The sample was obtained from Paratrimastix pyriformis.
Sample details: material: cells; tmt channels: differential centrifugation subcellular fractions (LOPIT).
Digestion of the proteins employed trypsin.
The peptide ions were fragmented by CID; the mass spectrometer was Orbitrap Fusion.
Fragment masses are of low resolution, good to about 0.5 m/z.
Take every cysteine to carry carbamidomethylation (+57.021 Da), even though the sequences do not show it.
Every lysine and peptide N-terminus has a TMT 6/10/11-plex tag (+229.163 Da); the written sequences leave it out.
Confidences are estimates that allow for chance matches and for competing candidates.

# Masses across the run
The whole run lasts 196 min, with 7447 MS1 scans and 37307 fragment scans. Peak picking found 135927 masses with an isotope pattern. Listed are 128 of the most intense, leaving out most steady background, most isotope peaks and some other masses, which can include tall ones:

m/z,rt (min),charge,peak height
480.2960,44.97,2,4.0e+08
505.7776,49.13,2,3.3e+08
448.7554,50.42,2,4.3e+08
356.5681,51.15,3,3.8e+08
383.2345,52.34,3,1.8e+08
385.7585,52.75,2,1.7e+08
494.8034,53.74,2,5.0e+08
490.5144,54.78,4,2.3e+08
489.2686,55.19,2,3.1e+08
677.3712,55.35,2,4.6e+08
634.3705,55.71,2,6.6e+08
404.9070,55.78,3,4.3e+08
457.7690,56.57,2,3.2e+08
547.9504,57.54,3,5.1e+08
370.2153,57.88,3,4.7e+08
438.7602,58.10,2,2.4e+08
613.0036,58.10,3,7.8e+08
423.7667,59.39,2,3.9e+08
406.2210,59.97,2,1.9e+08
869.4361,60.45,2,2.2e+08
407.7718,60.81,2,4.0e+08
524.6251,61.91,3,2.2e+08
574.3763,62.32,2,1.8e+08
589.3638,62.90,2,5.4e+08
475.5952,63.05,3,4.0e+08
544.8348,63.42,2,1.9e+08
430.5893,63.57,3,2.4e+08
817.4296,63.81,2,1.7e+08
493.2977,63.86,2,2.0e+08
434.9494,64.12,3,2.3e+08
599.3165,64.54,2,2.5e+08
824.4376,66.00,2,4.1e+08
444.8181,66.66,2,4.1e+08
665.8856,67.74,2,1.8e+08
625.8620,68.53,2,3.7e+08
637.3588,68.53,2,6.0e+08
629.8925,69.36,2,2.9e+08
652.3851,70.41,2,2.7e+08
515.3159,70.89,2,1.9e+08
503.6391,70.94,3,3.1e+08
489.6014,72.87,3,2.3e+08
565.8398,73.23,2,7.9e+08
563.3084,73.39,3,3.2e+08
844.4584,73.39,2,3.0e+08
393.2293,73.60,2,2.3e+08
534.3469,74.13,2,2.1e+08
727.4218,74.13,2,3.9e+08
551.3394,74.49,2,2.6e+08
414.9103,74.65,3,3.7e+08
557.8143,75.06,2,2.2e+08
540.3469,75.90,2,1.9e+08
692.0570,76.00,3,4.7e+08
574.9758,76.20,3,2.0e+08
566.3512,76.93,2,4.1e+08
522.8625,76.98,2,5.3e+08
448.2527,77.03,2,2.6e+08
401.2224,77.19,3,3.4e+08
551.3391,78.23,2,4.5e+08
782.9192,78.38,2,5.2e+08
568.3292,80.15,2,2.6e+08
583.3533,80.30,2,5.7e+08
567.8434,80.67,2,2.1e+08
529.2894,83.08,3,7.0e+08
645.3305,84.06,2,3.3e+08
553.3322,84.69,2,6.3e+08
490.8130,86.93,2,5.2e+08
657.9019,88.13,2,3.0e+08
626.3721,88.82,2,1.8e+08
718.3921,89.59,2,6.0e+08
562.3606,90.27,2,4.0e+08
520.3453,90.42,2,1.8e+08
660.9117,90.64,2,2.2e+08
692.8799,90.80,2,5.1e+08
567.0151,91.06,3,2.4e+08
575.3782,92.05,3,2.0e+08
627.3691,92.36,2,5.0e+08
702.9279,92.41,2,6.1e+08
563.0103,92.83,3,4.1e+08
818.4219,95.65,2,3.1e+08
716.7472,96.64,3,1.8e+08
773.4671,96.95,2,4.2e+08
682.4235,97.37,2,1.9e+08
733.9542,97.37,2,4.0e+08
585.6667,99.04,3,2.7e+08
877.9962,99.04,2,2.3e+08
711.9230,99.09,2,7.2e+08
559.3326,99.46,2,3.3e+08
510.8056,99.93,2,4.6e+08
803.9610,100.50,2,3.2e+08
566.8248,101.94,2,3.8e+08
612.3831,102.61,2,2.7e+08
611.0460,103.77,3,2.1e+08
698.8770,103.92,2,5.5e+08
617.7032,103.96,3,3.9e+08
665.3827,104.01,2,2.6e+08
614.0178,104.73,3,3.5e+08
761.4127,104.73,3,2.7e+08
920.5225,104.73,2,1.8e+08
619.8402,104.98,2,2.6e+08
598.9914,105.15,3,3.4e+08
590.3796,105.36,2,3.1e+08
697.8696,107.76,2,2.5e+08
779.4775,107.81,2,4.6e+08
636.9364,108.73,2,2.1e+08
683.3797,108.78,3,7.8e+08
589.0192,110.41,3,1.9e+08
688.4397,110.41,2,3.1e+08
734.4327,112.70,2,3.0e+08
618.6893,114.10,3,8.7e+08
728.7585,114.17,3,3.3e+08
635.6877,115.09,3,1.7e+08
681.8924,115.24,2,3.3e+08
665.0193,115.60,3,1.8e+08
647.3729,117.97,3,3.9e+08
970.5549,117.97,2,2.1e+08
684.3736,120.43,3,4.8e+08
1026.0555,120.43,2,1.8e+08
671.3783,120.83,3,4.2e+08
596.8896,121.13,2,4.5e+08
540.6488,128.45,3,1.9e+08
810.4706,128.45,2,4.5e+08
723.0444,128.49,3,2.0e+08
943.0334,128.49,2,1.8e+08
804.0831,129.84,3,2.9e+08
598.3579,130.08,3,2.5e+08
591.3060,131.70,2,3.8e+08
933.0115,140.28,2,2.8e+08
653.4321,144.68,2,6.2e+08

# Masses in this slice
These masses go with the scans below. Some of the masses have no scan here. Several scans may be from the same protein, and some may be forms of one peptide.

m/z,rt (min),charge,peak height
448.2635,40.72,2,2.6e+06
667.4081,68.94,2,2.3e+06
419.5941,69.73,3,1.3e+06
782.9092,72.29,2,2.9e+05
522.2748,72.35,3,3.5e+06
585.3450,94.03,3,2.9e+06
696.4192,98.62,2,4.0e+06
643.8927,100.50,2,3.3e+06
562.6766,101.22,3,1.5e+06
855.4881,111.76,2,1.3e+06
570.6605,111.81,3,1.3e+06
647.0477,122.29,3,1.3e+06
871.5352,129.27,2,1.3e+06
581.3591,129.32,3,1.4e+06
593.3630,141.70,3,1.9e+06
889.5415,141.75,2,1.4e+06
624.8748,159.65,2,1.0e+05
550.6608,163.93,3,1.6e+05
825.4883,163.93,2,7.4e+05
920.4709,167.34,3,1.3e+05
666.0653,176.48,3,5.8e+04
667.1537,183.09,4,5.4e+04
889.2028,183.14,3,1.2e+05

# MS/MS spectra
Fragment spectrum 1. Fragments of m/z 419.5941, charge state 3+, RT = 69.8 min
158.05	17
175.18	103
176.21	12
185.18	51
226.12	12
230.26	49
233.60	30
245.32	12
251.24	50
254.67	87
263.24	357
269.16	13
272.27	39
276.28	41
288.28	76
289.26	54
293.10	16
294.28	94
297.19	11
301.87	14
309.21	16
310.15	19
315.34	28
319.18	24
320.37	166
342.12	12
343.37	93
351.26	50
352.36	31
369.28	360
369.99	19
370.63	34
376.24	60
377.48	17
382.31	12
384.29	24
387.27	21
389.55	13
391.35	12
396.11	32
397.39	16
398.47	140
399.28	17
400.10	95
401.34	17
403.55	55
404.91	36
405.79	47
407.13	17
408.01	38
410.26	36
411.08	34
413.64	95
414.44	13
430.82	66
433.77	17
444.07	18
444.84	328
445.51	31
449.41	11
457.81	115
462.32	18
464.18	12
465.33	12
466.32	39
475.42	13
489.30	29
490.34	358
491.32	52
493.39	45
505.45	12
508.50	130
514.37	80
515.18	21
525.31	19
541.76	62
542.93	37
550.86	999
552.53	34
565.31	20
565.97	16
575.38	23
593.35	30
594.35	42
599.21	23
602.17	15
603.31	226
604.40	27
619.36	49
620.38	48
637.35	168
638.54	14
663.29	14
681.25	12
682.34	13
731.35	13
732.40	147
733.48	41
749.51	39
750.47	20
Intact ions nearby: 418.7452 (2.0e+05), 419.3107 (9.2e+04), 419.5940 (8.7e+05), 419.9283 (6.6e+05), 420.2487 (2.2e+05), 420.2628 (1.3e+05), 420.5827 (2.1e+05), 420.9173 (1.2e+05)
Interpretation: IFIERPPR (95%)
From: E3 ubiquitin-protein ligase (PAPYR_5673, A0ABQ8UGX6)
Labelled peaks:
* 175.18 = y1
* 263.24 = y4²⁺
* 272.27 = y2
* 315.34 = a1
* 343.37 = b1
* 369.28 = y3
* 384.29 = y6²⁺
* 413.64 = precursor-H2O³⁺
* 444.84 = b5²⁺
* 457.81 = y7²⁺
* 490.34 = b2
* 491.32 = b2 isotope
* 603.31 = b3
* 604.40 = b3 isotope
* 637.35 = y5-NH3
* 638.54 = y5-NH3 isotope
* 732.40 = b4
* 733.48 = b4 isotope

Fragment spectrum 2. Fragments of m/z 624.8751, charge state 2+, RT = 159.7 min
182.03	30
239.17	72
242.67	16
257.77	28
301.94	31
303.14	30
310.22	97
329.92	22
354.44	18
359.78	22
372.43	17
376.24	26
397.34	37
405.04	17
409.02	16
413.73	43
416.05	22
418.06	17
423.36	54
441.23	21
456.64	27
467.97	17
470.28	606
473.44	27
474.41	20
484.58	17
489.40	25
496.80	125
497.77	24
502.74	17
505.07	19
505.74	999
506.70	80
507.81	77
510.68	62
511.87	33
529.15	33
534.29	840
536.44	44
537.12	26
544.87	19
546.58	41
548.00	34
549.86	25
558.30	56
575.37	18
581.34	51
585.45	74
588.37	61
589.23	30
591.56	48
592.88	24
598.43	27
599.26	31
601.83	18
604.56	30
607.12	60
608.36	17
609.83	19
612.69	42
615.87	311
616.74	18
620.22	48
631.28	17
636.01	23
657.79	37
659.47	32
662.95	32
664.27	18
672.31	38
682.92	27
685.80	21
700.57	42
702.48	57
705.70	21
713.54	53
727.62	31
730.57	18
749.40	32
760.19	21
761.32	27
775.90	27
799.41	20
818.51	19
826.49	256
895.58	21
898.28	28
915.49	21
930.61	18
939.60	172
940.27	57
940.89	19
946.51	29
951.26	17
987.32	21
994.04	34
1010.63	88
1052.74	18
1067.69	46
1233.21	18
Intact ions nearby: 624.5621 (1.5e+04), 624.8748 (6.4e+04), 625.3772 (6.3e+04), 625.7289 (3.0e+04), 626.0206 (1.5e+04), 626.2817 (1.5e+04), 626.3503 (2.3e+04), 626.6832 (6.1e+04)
Interpretation: LLEGALLAGY (99%)
From: E3 ubiquitin-protein ligase (PAPYR_5673, A0ABQ8UGX6)
Labelled peaks:
* 182.03 = y1
* 239.17 = y2
* 310.22 = y3
* 423.36 = y4
* 536.44 = y5
* 585.45 = b3
* 615.87 = precursor-H2O²⁺
* 713.54 = b5
* 826.49 = b6
* 939.60 = b7
* 1010.63 = b8
* 1067.69 = b9

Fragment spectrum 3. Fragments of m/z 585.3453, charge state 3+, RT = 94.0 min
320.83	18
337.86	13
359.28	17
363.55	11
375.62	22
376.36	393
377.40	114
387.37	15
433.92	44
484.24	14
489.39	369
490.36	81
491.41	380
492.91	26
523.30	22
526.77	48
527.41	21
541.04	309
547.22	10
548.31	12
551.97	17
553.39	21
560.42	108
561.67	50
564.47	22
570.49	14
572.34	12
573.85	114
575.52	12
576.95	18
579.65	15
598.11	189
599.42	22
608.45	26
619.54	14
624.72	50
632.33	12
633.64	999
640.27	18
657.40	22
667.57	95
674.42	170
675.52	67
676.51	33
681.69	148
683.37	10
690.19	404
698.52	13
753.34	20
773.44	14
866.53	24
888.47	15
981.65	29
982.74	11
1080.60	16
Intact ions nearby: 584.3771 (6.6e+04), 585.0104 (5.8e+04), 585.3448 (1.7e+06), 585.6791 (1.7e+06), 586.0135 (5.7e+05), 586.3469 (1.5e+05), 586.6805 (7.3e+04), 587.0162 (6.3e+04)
Interpretation: HSADLLDVNAIK (99%)
From: E3 ubiquitin-protein ligase (PAPYR_5673, A0ABQ8UGX6)
Labelled peaks:
* 376.36 = y1
* 433.92 = b6²⁺
* 489.39 = y2
* 490.36 = y2 isotope
* 491.41 = b7²⁺
* 541.04 = b8²⁺
* 560.42 = y3
* 598.11 = b9²⁺
* 633.64 = b10²⁺
* 657.40 = y4-NH3
* 674.42 = y4
* 675.52 = y4 isotope
* 681.69 = b11-NH3²⁺
* 690.19 = b11²⁺
* 753.34 = b5
* 866.53 = b6
* 981.65 = b7
* 982.74 = b7 isotope
* 1080.60 = b8

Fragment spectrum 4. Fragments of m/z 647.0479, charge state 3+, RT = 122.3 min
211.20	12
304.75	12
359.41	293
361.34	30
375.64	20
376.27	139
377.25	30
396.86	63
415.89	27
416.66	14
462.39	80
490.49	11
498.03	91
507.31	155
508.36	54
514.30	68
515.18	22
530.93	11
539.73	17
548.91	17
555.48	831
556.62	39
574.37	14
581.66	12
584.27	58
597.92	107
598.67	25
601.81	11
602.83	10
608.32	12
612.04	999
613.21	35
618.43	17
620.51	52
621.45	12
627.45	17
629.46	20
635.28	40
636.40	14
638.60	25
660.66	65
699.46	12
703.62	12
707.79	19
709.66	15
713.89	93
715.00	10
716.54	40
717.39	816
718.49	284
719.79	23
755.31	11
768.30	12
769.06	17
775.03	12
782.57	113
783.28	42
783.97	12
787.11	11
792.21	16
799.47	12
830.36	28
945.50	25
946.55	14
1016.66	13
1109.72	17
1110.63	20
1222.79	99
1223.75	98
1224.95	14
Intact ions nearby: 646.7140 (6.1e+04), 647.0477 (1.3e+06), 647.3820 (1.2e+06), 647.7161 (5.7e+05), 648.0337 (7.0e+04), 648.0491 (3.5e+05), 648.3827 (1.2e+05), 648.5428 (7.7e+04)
Interpretation: HIQLAMADLPLMK (99%)
From: E3 ubiquitin-protein ligase (PAPYR_5673, A0ABQ8UGX6)
Labelled peaks:
* 359.41 = y4²⁺
* 361.34 = b4²⁺
* 376.27 = y1
* 377.25 = y1 isotope
* 396.86 = b5²⁺
* 415.89 = y5²⁺
* 498.03 = b7²⁺
* 507.31 = y2
* 508.36 = y2 isotope
* 555.48 = b8²⁺
* 612.04 = b9²⁺
* 620.51 = y3
* 621.45 = y3 isotope
* 660.66 = b10²⁺
* 717.39 = y4
* 718.49 = y4 isotope
* 782.57 = b12²⁺
* 830.36 = y5
* 945.50 = y6
* 946.55 = y6 isotope
* 1222.79 = b9

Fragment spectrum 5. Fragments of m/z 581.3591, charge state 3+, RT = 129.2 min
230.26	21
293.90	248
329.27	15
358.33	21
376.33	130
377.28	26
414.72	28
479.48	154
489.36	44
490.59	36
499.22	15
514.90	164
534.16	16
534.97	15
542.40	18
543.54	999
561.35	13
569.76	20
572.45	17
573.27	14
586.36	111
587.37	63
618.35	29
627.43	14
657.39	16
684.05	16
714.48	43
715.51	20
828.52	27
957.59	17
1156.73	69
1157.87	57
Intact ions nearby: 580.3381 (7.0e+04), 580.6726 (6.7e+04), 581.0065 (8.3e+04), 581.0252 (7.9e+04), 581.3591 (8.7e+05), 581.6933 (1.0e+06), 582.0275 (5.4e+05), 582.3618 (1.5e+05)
Interpretation: LFAGPLEAGAPLK (99%)
From: E3 ubiquitin-protein ligase (PAPYR_5673, A0ABQ8UGX6)
Labelled peaks:
* 293.90 = y3²⁺
* 376.33 = y1
* 377.28 = y1 isotope
* 414.72 = b6²⁺
* 479.48 = b7²⁺
* 489.36 = y2
* 543.54 = b9²⁺
* 561.35 = b3
* 586.36 = y3
* 714.48 = y5
* 828.52 = b6
* 957.59 = b7
* 1156.73 = b10
* 1157.87 = b10 isotope

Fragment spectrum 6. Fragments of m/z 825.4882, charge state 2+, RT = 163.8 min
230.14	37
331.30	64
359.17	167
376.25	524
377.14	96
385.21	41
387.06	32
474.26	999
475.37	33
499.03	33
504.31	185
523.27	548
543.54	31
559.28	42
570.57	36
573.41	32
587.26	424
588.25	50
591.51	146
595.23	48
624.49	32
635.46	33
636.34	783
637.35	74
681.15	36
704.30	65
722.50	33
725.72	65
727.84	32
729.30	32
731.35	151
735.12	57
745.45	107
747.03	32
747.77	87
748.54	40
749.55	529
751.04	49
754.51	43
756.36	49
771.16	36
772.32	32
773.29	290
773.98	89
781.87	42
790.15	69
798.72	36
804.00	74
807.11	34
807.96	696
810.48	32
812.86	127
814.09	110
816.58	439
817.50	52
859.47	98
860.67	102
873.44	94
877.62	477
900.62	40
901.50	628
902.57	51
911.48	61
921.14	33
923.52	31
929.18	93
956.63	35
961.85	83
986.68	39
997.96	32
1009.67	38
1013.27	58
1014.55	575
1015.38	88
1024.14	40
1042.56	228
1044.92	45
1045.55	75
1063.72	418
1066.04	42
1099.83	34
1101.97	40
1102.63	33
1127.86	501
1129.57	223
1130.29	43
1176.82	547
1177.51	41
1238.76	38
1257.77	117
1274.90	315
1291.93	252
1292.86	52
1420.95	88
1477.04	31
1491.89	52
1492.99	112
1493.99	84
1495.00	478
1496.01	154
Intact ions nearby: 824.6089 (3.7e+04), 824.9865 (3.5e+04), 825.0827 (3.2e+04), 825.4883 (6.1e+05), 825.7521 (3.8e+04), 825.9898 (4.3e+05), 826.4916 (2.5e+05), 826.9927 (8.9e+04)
Interpretation: EDLWQILFK (99%)
From: E3 ubiquitin-protein ligase (PAPYR_5673, A0ABQ8UGX6)
Labelled peaks:
* 331.30 = a1
* 359.17 = b1
* 376.25 = y1
* 377.14 = y1 isotope
* 474.26 = b2
* 475.37 = b2 isotope
* 523.27 = y2
* 559.28 = a3
* 587.26 = b3
* 588.25 = b3 isotope
* 636.34 = y3
* 637.35 = y3 isotope
* 745.45 = a4
* 749.55 = y4
* 773.29 = b4
* 816.58 = precursor-H2O²⁺
* 860.67 = y5-NH3
* 873.44 = a5
* 877.62 = y5
* 901.50 = b5
* 902.57 = b5 isotope
* 1014.55 = b6
* 1015.38 = b6 isotope
* 1063.72 = y6
* 1127.86 = b7
* 1176.82 = y7
* 1257.77 = b8-NH3
* 1274.90 = b8
* 1291.93 = y8
* 1292.86 = y8 isotope

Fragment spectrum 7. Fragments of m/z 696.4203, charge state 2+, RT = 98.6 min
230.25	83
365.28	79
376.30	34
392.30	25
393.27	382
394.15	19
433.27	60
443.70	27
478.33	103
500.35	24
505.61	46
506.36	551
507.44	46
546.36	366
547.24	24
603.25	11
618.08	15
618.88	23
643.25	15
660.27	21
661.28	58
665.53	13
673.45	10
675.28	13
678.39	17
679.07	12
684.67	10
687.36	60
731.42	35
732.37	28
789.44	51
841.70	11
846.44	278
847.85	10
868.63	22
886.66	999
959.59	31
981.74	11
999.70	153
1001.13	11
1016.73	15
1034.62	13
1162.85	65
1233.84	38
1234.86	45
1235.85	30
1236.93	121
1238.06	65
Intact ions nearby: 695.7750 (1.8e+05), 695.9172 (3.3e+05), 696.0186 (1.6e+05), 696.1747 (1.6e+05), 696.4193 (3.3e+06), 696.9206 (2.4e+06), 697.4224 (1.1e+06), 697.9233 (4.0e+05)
Interpretation: YLPGADLGK (99%)
From: E3 ubiquitin-protein ligase (PAPYR_5673, A0ABQ8UGX6)
Labelled peaks:
* 365.28 = a1
* 376.30 = y1
* 393.27 = b1
* 394.15 = b1 isotope
* 433.27 = y2
* 443.70 = y7²⁺
* 478.33 = a2
* 500.35 = y8²⁺
* 506.36 = b2
* 507.44 = b2 isotope
* 546.36 = y3
* 547.24 = y3 isotope
* 660.27 = b4
* 661.28 = y4
* 687.36 = precursor-H2O²⁺
* 731.42 = b5
* 789.44 = y6
* 846.44 = b6
* 868.63 = y7-H2O
* 886.66 = y7
* 959.59 = b7
* 999.70 = y8

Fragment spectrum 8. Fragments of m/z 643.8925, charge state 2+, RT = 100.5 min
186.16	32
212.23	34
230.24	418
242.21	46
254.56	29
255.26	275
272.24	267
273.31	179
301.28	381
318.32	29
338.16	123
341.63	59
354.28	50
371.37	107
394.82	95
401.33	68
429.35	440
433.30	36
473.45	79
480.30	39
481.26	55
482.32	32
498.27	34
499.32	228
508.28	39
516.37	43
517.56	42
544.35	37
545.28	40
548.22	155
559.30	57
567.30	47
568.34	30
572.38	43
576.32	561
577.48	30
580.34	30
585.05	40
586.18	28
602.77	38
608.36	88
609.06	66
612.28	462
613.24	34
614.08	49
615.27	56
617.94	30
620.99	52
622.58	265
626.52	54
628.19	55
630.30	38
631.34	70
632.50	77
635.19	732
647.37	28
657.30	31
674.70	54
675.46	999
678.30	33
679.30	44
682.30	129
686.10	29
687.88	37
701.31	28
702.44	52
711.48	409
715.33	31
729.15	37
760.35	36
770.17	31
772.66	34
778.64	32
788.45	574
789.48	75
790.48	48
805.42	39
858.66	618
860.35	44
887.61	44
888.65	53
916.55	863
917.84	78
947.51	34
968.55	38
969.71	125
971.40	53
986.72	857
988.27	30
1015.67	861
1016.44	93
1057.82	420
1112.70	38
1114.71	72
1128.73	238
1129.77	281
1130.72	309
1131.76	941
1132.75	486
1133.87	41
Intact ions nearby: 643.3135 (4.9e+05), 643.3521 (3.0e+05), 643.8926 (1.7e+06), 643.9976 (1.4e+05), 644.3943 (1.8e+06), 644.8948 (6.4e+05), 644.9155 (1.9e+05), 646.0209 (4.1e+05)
Interpretation: AQFVIQVPR (99%)
From: E3 ubiquitin-protein ligase (PAPYR_5673, A0ABQ8UGX6)
Labelled peaks:
* 255.26 = y2-NH3
* 272.24 = y2
* 301.28 = b1
* 354.28 = y3-NH3
* 371.37 = y3
* 401.33 = a2
* 429.35 = b2
* 499.32 = y4
* 559.30 = b3-NH3
* 576.32 = b3
* 577.48 = b3 isotope
* 612.28 = y5
* 613.24 = y5 isotope
* 635.19 = precursor-H2O²⁺
* 675.46 = b4
* 711.48 = y6
* 788.45 = b5
* 789.48 = b5 isotope
* 858.66 = y7
* 888.65 = a6
* 916.55 = b6
* 986.72 = y8
* 1015.67 = b7
* 1112.70 = b8

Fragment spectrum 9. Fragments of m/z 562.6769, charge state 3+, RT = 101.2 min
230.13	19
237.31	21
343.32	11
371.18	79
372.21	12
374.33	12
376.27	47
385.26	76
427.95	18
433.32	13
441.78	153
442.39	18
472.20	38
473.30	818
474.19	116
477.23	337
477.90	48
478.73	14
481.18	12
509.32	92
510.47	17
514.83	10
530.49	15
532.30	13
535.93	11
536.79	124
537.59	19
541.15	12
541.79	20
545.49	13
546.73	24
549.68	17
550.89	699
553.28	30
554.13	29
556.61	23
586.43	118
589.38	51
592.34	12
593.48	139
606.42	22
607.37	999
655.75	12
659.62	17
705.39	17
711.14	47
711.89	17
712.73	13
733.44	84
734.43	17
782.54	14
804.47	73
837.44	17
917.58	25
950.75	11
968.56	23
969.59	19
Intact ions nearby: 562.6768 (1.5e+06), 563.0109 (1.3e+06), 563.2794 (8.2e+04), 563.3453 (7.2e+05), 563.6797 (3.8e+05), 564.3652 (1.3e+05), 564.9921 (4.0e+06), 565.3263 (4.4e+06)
Interpretation: AAHPYLAFLPK (99%)
From: E3 ubiquitin-protein ligase (PAPYR_5673, A0ABQ8UGX6)
Labelled peaks:
* 237.31 = y2²⁺
* 376.27 = y1
* 385.26 = b5²⁺
* 441.78 = b6²⁺
* 473.30 = y2
* 474.19 = y2 isotope
* 477.23 = b7²⁺
* 509.32 = b3
* 510.47 = b3 isotope
* 541.79 = b8-H2O²⁺
* 550.89 = b8²⁺
* 556.61 = precursor-H2O³⁺
* 586.43 = y3
* 589.38 = y8²⁺
* 606.42 = b4
* 607.37 = b9²⁺
* 733.44 = y4
* 734.43 = y4 isotope
* 804.47 = y5
* 917.58 = y6

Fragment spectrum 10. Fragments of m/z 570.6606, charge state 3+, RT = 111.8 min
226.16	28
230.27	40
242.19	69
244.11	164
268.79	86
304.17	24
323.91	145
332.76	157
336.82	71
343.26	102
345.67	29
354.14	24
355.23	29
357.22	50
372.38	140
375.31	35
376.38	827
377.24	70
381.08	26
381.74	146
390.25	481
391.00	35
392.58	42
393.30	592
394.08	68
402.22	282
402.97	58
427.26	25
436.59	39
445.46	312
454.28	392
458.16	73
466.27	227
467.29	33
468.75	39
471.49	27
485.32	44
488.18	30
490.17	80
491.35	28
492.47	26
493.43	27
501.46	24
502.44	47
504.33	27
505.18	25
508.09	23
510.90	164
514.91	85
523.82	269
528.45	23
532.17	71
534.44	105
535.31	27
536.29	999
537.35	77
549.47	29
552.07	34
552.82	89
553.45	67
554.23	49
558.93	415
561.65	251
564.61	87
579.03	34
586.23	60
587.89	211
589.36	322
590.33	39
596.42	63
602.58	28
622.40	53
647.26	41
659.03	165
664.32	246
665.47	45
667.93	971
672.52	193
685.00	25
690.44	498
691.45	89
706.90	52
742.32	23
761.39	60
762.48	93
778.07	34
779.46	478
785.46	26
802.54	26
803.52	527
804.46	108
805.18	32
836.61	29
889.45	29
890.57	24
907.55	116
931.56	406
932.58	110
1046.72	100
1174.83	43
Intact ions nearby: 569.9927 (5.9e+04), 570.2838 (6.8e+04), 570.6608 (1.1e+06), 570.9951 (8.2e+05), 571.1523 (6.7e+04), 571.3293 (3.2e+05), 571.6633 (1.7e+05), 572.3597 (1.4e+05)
Interpretation: LFVTLQDQCK (99%)
From: E3 ubiquitin-protein ligase (PAPYR_5673, A0ABQ8UGX6)
Labelled peaks:
* 268.79 = y2²⁺
* 332.76 = y3²⁺
* 343.26 = b1
* 376.38 = y1
* 377.24 = y1 isotope
* 390.25 = y4²⁺
* 393.30 = b5-H2O²⁺
* 402.22 = b5²⁺
* 454.28 = y5²⁺
* 466.27 = b6²⁺
* 510.90 = y6²⁺
* 514.91 = b7-H2O²⁺
* 523.82 = b7²⁺
* 536.29 = y2
* 537.35 = y2 isotope
* 561.65 = y7²⁺
* 564.61 = precursor-H2O³⁺
* 587.89 = b8²⁺
* 589.36 = b3
* 590.33 = b3 isotope
* 659.03 = b9-H2O²⁺
* 664.32 = y3
* 665.47 = y3 isotope
* 667.93 = b9²⁺
* 690.44 = b4
* 691.45 = b4 isotope
* 761.39 = y4-H2O
* 779.46 = y4
* 785.46 = b5-H2O
* 803.52 = b5
* 804.46 = b5 isotope
* 907.55 = y5
* 931.56 = b6
* 932.58 = b6 isotope
* 1046.72 = b7

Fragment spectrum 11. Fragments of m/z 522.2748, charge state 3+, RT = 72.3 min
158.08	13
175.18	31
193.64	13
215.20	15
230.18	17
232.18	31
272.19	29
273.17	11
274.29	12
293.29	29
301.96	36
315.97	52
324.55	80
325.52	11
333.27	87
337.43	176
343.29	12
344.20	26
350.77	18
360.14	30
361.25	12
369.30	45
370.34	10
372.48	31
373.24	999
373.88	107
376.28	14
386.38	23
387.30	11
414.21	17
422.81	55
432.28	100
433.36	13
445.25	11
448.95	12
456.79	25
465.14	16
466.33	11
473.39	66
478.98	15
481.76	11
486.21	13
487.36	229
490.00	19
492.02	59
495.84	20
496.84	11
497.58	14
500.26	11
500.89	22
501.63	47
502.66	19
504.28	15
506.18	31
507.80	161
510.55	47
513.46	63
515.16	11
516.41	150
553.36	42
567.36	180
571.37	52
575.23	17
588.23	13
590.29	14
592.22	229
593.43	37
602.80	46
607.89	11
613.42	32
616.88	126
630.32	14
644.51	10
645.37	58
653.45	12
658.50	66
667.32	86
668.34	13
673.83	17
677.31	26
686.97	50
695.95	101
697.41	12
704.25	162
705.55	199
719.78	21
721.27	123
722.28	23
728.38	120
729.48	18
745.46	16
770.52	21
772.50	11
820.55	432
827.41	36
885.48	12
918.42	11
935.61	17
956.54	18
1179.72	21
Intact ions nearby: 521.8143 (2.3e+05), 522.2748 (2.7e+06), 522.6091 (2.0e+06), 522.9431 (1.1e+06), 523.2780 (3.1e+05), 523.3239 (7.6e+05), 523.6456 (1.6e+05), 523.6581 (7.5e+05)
Interpretation: RPFDVECVTGR (99%)
From: E3 ubiquitin-protein ligase (PAPYR_5673, A0ABQ8UGX6)
Labelled peaks:
* 175.18 = y1
* 232.18 = y2
* 333.27 = y3
* 373.24 = b4²⁺
* 386.38 = b1
* 422.81 = b5²⁺
* 432.28 = y4
* 433.36 = y4 isotope
* 487.36 = b6²⁺
* 516.41 = precursor-H2O³⁺
* 567.36 = b7²⁺
* 592.22 = y5
* 613.42 = b3-NH3
* 616.88 = b8²⁺
* 667.32 = b9²⁺
* 695.95 = b10²⁺
* 704.25 = y6-NH3
* 721.27 = y6
* 722.28 = y6 isotope
* 728.38 = b4-NH3
* 729.48 = b4-NH3 isotope
* 820.55 = y7
* 1179.72 = y10

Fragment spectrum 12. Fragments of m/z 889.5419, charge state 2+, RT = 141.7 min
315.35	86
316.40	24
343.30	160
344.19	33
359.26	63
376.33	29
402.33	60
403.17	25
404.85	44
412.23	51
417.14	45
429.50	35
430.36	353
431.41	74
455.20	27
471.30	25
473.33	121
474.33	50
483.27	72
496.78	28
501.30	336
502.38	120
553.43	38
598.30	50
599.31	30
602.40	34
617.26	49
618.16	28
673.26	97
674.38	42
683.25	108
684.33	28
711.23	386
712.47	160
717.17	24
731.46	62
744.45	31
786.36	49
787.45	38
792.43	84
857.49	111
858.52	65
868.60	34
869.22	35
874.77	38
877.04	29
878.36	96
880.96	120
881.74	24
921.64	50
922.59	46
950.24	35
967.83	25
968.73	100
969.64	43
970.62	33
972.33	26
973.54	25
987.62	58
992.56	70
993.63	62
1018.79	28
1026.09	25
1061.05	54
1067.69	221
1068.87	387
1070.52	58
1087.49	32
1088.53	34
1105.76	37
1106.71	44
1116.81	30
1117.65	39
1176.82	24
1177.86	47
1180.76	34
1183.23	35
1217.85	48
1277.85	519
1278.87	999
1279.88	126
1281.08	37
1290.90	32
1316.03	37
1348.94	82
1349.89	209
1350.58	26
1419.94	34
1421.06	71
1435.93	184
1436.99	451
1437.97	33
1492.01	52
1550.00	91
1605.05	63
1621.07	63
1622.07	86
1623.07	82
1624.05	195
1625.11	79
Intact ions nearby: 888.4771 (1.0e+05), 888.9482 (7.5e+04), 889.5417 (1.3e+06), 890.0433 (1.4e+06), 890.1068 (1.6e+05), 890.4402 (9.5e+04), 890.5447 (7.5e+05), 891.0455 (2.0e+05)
Interpretation: LSAPLPLALANEAIR (99%)
From: E3 ubiquitin-protein ligase (PAPYR_5673, A0ABQ8UGX6)
Labelled peaks:
* 315.35 = a1
* 343.30 = b1
* 359.26 = y3
* 402.33 = a2
* 412.23 = b2-H2O
* 430.36 = b2
* 431.41 = b2 isotope
* 471.30 = y4-NH3
* 473.33 = a3
* 483.27 = b3-H2O
* 501.30 = b3
* 502.38 = b3 isotope
* 602.40 = y5
* 673.26 = y6
* 674.38 = y6 isotope
* 857.49 = y8
* 858.52 = y8 isotope
* 921.64 = b7
* 1067.69 = y10
* 1105.76 = b9
* 1176.82 = b10
* 1180.76 = y11
* 1277.85 = y12
* 1290.90 = b11
* 1348.94 = y13
* 1419.94 = b12
* 1435.93 = y14

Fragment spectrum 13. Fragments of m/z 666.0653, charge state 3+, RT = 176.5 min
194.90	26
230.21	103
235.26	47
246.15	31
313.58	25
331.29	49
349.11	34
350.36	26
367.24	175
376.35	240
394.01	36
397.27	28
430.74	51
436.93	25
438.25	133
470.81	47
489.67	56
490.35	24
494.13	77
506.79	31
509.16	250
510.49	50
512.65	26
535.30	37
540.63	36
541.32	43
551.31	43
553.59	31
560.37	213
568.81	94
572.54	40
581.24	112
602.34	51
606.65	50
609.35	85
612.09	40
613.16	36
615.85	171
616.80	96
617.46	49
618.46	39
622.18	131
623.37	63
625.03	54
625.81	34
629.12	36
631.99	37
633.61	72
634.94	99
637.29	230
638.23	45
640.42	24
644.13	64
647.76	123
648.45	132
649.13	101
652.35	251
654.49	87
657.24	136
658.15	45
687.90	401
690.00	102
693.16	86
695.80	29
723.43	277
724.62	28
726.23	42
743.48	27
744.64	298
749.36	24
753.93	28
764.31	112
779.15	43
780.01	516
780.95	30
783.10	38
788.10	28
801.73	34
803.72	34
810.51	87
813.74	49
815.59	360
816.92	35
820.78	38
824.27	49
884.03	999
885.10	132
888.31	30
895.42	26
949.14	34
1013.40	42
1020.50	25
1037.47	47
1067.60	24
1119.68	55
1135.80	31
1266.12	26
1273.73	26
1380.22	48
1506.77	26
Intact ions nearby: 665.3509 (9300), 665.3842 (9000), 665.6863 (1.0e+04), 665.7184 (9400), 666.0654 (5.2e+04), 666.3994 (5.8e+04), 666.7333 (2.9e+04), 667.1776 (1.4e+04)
Interpretation: LPALVPGELLAALAAHPN (99%)
From: E3 ubiquitin-protein ligase (PAPYR_5673, A0ABQ8UGX6)
Labelled peaks:
* 230.21 = y2
* 349.11 = y3-H2O
* 367.24 = y3
* 438.25 = y4
* 509.16 = y5
* 560.37 = y11²⁺ or b9²⁺
* 622.18 = y6
* 623.37 = y6 isotope
* 637.29 = y13²⁺
* 652.35 = b11²⁺
* 687.90 = b12²⁺
* 693.16 = y7
* 723.43 = b5
* 724.62 = b5 isotope
* 743.48 = y15²⁺
* 744.64 = b13²⁺
* 764.31 = y8
* 780.01 = b14²⁺
* 815.59 = b15²⁺
* 884.03 = b16²⁺
* 1273.73 = y13

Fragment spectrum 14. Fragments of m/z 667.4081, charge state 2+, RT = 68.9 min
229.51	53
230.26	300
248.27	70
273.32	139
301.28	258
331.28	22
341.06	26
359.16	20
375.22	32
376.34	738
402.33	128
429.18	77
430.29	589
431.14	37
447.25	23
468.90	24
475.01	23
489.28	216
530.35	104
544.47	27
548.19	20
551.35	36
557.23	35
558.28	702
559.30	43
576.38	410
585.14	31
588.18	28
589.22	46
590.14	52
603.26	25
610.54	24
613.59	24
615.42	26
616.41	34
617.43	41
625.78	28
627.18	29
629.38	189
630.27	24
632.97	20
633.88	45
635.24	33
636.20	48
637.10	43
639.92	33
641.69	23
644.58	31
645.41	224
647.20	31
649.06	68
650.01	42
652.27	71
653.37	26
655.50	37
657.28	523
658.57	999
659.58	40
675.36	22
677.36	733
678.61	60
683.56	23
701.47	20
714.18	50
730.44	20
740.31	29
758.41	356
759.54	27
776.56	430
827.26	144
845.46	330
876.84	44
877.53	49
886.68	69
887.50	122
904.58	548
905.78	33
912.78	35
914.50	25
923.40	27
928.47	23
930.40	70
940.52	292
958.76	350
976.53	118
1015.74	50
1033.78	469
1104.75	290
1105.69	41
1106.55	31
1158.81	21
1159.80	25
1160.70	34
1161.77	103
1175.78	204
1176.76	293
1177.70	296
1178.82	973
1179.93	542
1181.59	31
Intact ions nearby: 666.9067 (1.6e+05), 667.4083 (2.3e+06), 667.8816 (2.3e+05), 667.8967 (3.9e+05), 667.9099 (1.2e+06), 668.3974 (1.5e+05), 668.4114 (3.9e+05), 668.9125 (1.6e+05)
Interpretation: AEQVTSIK (99%)
From: E3 ubiquitin-protein ligase (PAPYR_5673, A0ABQ8UGX6)
Labelled peaks:
* 273.32 = a1
* 301.28 = b1
* 376.34 = y1
* 402.33 = a2
* 430.29 = b2
* 431.14 = b2 isotope
* 489.28 = y2
* 530.35 = a3
* 558.28 = b3
* 576.38 = y3
* 629.38 = a4
* 657.28 = b4
* 658.57 = precursor-H2O²⁺
* 677.36 = y4
* 758.41 = b5
* 776.56 = y5
* 827.26 = b6-H2O
* 845.46 = b6
* 887.50 = y6-NH3
* 904.58 = y6
* 905.78 = y6 isotope
* 940.52 = b7-H2O
* 958.76 = b7
* 1033.78 = y7

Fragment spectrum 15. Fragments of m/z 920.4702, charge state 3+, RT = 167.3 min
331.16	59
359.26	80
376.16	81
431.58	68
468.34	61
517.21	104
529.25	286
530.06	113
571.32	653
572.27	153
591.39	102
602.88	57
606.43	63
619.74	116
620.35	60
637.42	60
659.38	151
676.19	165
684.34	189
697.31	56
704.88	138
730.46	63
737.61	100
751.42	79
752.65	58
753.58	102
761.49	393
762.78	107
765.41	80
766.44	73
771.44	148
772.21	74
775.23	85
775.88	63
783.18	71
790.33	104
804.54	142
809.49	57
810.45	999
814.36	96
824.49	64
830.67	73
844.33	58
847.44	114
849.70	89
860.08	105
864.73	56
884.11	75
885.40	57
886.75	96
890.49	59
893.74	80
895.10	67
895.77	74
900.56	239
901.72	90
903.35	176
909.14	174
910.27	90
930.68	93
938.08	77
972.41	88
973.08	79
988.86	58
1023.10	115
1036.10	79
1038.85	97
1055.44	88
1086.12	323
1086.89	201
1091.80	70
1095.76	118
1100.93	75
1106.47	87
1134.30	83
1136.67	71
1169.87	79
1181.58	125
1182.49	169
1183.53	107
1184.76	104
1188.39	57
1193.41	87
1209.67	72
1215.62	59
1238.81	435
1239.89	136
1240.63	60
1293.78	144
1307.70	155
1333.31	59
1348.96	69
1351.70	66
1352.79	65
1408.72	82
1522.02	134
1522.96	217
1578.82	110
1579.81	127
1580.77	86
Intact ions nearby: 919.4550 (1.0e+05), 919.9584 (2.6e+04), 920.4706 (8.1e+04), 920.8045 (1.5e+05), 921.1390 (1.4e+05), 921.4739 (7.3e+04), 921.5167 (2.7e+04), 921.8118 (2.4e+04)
Interpretation: DLAPAYCDCLLGPLAESLPDALR (99%)
From: E3 ubiquitin-protein ligase (PAPYR_5673, A0ABQ8UGX6)
Labelled peaks:
* 359.26 = y3
* 529.25 = b3
* 530.06 = b3 isotope
* 571.32 = y5
* 572.27 = y5 isotope
* 591.39 = y11²⁺
* 619.74 = y12²⁺
* 684.34 = y6
* 697.31 = b5
* 761.49 = b11²⁺
* 771.44 = y7
* 790.33 = b12²⁺
* 895.10 = b14²⁺
* 900.56 = y8
* 901.72 = y8 isotope
* 930.68 = b15²⁺
* 1023.10 = y18-H2O²⁺
* 1038.85 = b17²⁺
* 1086.12 = b18-H2O²⁺
* 1181.58 = y11
* 1238.81 = y12
* 1239.89 = y12 isotope
* 1351.70 = y13
* 1352.79 = y13 isotope
* 1408.72 = b10
* 1578.82 = b12
* 1579.81 = b12 isotope

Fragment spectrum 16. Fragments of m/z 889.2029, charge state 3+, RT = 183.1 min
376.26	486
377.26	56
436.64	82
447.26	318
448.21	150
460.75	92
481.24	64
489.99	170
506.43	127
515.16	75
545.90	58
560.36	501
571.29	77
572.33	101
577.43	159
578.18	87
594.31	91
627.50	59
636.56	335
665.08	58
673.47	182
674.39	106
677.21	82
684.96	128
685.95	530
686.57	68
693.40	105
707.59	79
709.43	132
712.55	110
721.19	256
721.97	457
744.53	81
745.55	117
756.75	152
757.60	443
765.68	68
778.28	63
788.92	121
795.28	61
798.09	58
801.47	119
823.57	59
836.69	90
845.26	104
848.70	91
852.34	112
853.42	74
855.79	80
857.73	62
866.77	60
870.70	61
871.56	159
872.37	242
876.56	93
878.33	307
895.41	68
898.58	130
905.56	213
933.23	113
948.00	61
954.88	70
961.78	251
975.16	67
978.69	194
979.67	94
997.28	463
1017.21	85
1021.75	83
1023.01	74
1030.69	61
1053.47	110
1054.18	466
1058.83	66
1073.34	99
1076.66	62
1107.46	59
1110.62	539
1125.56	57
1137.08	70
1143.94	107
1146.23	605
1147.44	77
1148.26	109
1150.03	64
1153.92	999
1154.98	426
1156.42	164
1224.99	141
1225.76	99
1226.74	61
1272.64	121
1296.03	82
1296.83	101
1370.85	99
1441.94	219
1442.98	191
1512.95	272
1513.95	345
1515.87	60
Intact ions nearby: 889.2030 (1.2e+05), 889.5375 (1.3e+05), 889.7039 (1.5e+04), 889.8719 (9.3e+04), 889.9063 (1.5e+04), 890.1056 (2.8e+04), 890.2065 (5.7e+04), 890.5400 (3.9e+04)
Interpretation: DIVSQVSALEVAAPQALALLAK (99%)
From: E3 ubiquitin-protein ligase (PAPYR_5673, A0ABQ8UGX6)
Labelled peaks:
* 376.26 = y1
* 377.26 = y1 isotope
* 447.26 = y2
* 560.36 = y3
* 577.43 = y9²⁺
* 636.56 = b10²⁺
* 673.47 = y4
* 685.95 = b11²⁺
* 712.55 = b12-H2O²⁺
* 744.53 = y5
* 857.73 = y6
* 871.56 = b6
* 961.78 = b17²⁺
* 997.28 = b18²⁺
* 1053.47 = b19²⁺
* 1110.62 = b20²⁺
* 1125.56 = b9-NH3
* 1153.92 = y9
* 1154.98 = y9 isotope
* 1370.85 = b11
* 1441.94 = b12
* 1442.98 = b12 isotope
* 1512.95 = b13

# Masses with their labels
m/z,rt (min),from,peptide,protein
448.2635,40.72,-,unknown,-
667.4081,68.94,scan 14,AEQVTSIK,E3 ubiquitin-protein ligase (A0ABQ8UGX6)
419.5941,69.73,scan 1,IFIERPPR,E3 ubiquitin-protein ligase (A0ABQ8UGX6)
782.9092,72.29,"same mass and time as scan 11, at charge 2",RPFDVECVTGR,E3 ubiquitin-protein ligase (A0ABQ8UGX6)
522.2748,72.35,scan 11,RPFDVECVTGR,E3 ubiquitin-protein ligase (A0ABQ8UGX6)
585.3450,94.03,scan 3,HSADLLDVNAIK,E3 ubiquitin-protein ligase (A0ABQ8UGX6)
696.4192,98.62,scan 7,YLPGADLGK,E3 ubiquitin-protein ligase (A0ABQ8UGX6)
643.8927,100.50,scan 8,AQFVIQVPR,E3 ubiquitin-protein ligase (A0ABQ8UGX6)
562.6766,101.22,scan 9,AAHPYLAFLPK,E3 ubiquitin-protein ligase (A0ABQ8UGX6)
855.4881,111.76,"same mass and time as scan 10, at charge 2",LFVTLQDQCK,E3 ubiquitin-protein ligase (A0ABQ8UGX6)
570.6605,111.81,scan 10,LFVTLQDQCK,E3 ubiquitin-protein ligase (A0ABQ8UGX6)
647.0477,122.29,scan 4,HIQLAMADLPLMK,E3 ubiquitin-protein ligase (A0ABQ8UGX6)
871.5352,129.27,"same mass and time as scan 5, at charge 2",LFAGPLEAGAPLK,E3 ubiquitin-protein ligase (A0ABQ8UGX6)
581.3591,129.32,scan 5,LFAGPLEAGAPLK,E3 ubiquitin-protein ligase (A0ABQ8UGX6)
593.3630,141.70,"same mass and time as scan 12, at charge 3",LSAPLPLALANEAIR,E3 ubiquitin-protein ligase (A0ABQ8UGX6)
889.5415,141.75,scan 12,LSAPLPLALANEAIR,E3 ubiquitin-protein ligase (A0ABQ8UGX6)
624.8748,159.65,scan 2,LLEGALLAGY,E3 ubiquitin-protein ligase (A0ABQ8UGX6)
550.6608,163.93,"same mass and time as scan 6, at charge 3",EDLWQILFK,E3 ubiquitin-protein ligase (A0ABQ8UGX6)
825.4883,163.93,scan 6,EDLWQILFK,E3 ubiquitin-protein ligase (A0ABQ8UGX6)
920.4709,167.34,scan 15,DLAPAYCDCLLGPLAESLPDALR,E3 ubiquitin-protein ligase (A0ABQ8UGX6)
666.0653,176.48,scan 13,LPALVPGELLAALAAHPN,E3 ubiquitin-protein ligase (A0ABQ8UGX6)
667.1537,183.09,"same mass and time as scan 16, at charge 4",DIVSQVSALEVAAPQALALLAK,E3 ubiquitin-protein ligase (A0ABQ8UGX6)
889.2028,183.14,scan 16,DIVSQVSALEVAAPQALALLAK,E3 ubiquitin-protein ligase (A0ABQ8UGX6)

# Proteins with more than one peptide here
- Scans 1, 2, 3, 4, 5, 6, 7, 8, 9, 10, 11, 12, 13, 14, 15 and 16: 16 peptides of E3 ubiquitin-protein ligase (PAPYR_5673, A0ABQ8UGX6). These scans cover residues 109-118, 285-307, 541-550, 552-566, 882-890, 1289-1299, 1586-1596, 1779-1800, 1921-1928, 2096-2108, 2603-2611, 2977-2984, 3044-3052, 3230-3241, 3505-3517 and 3700-3717 of its 5991 residues.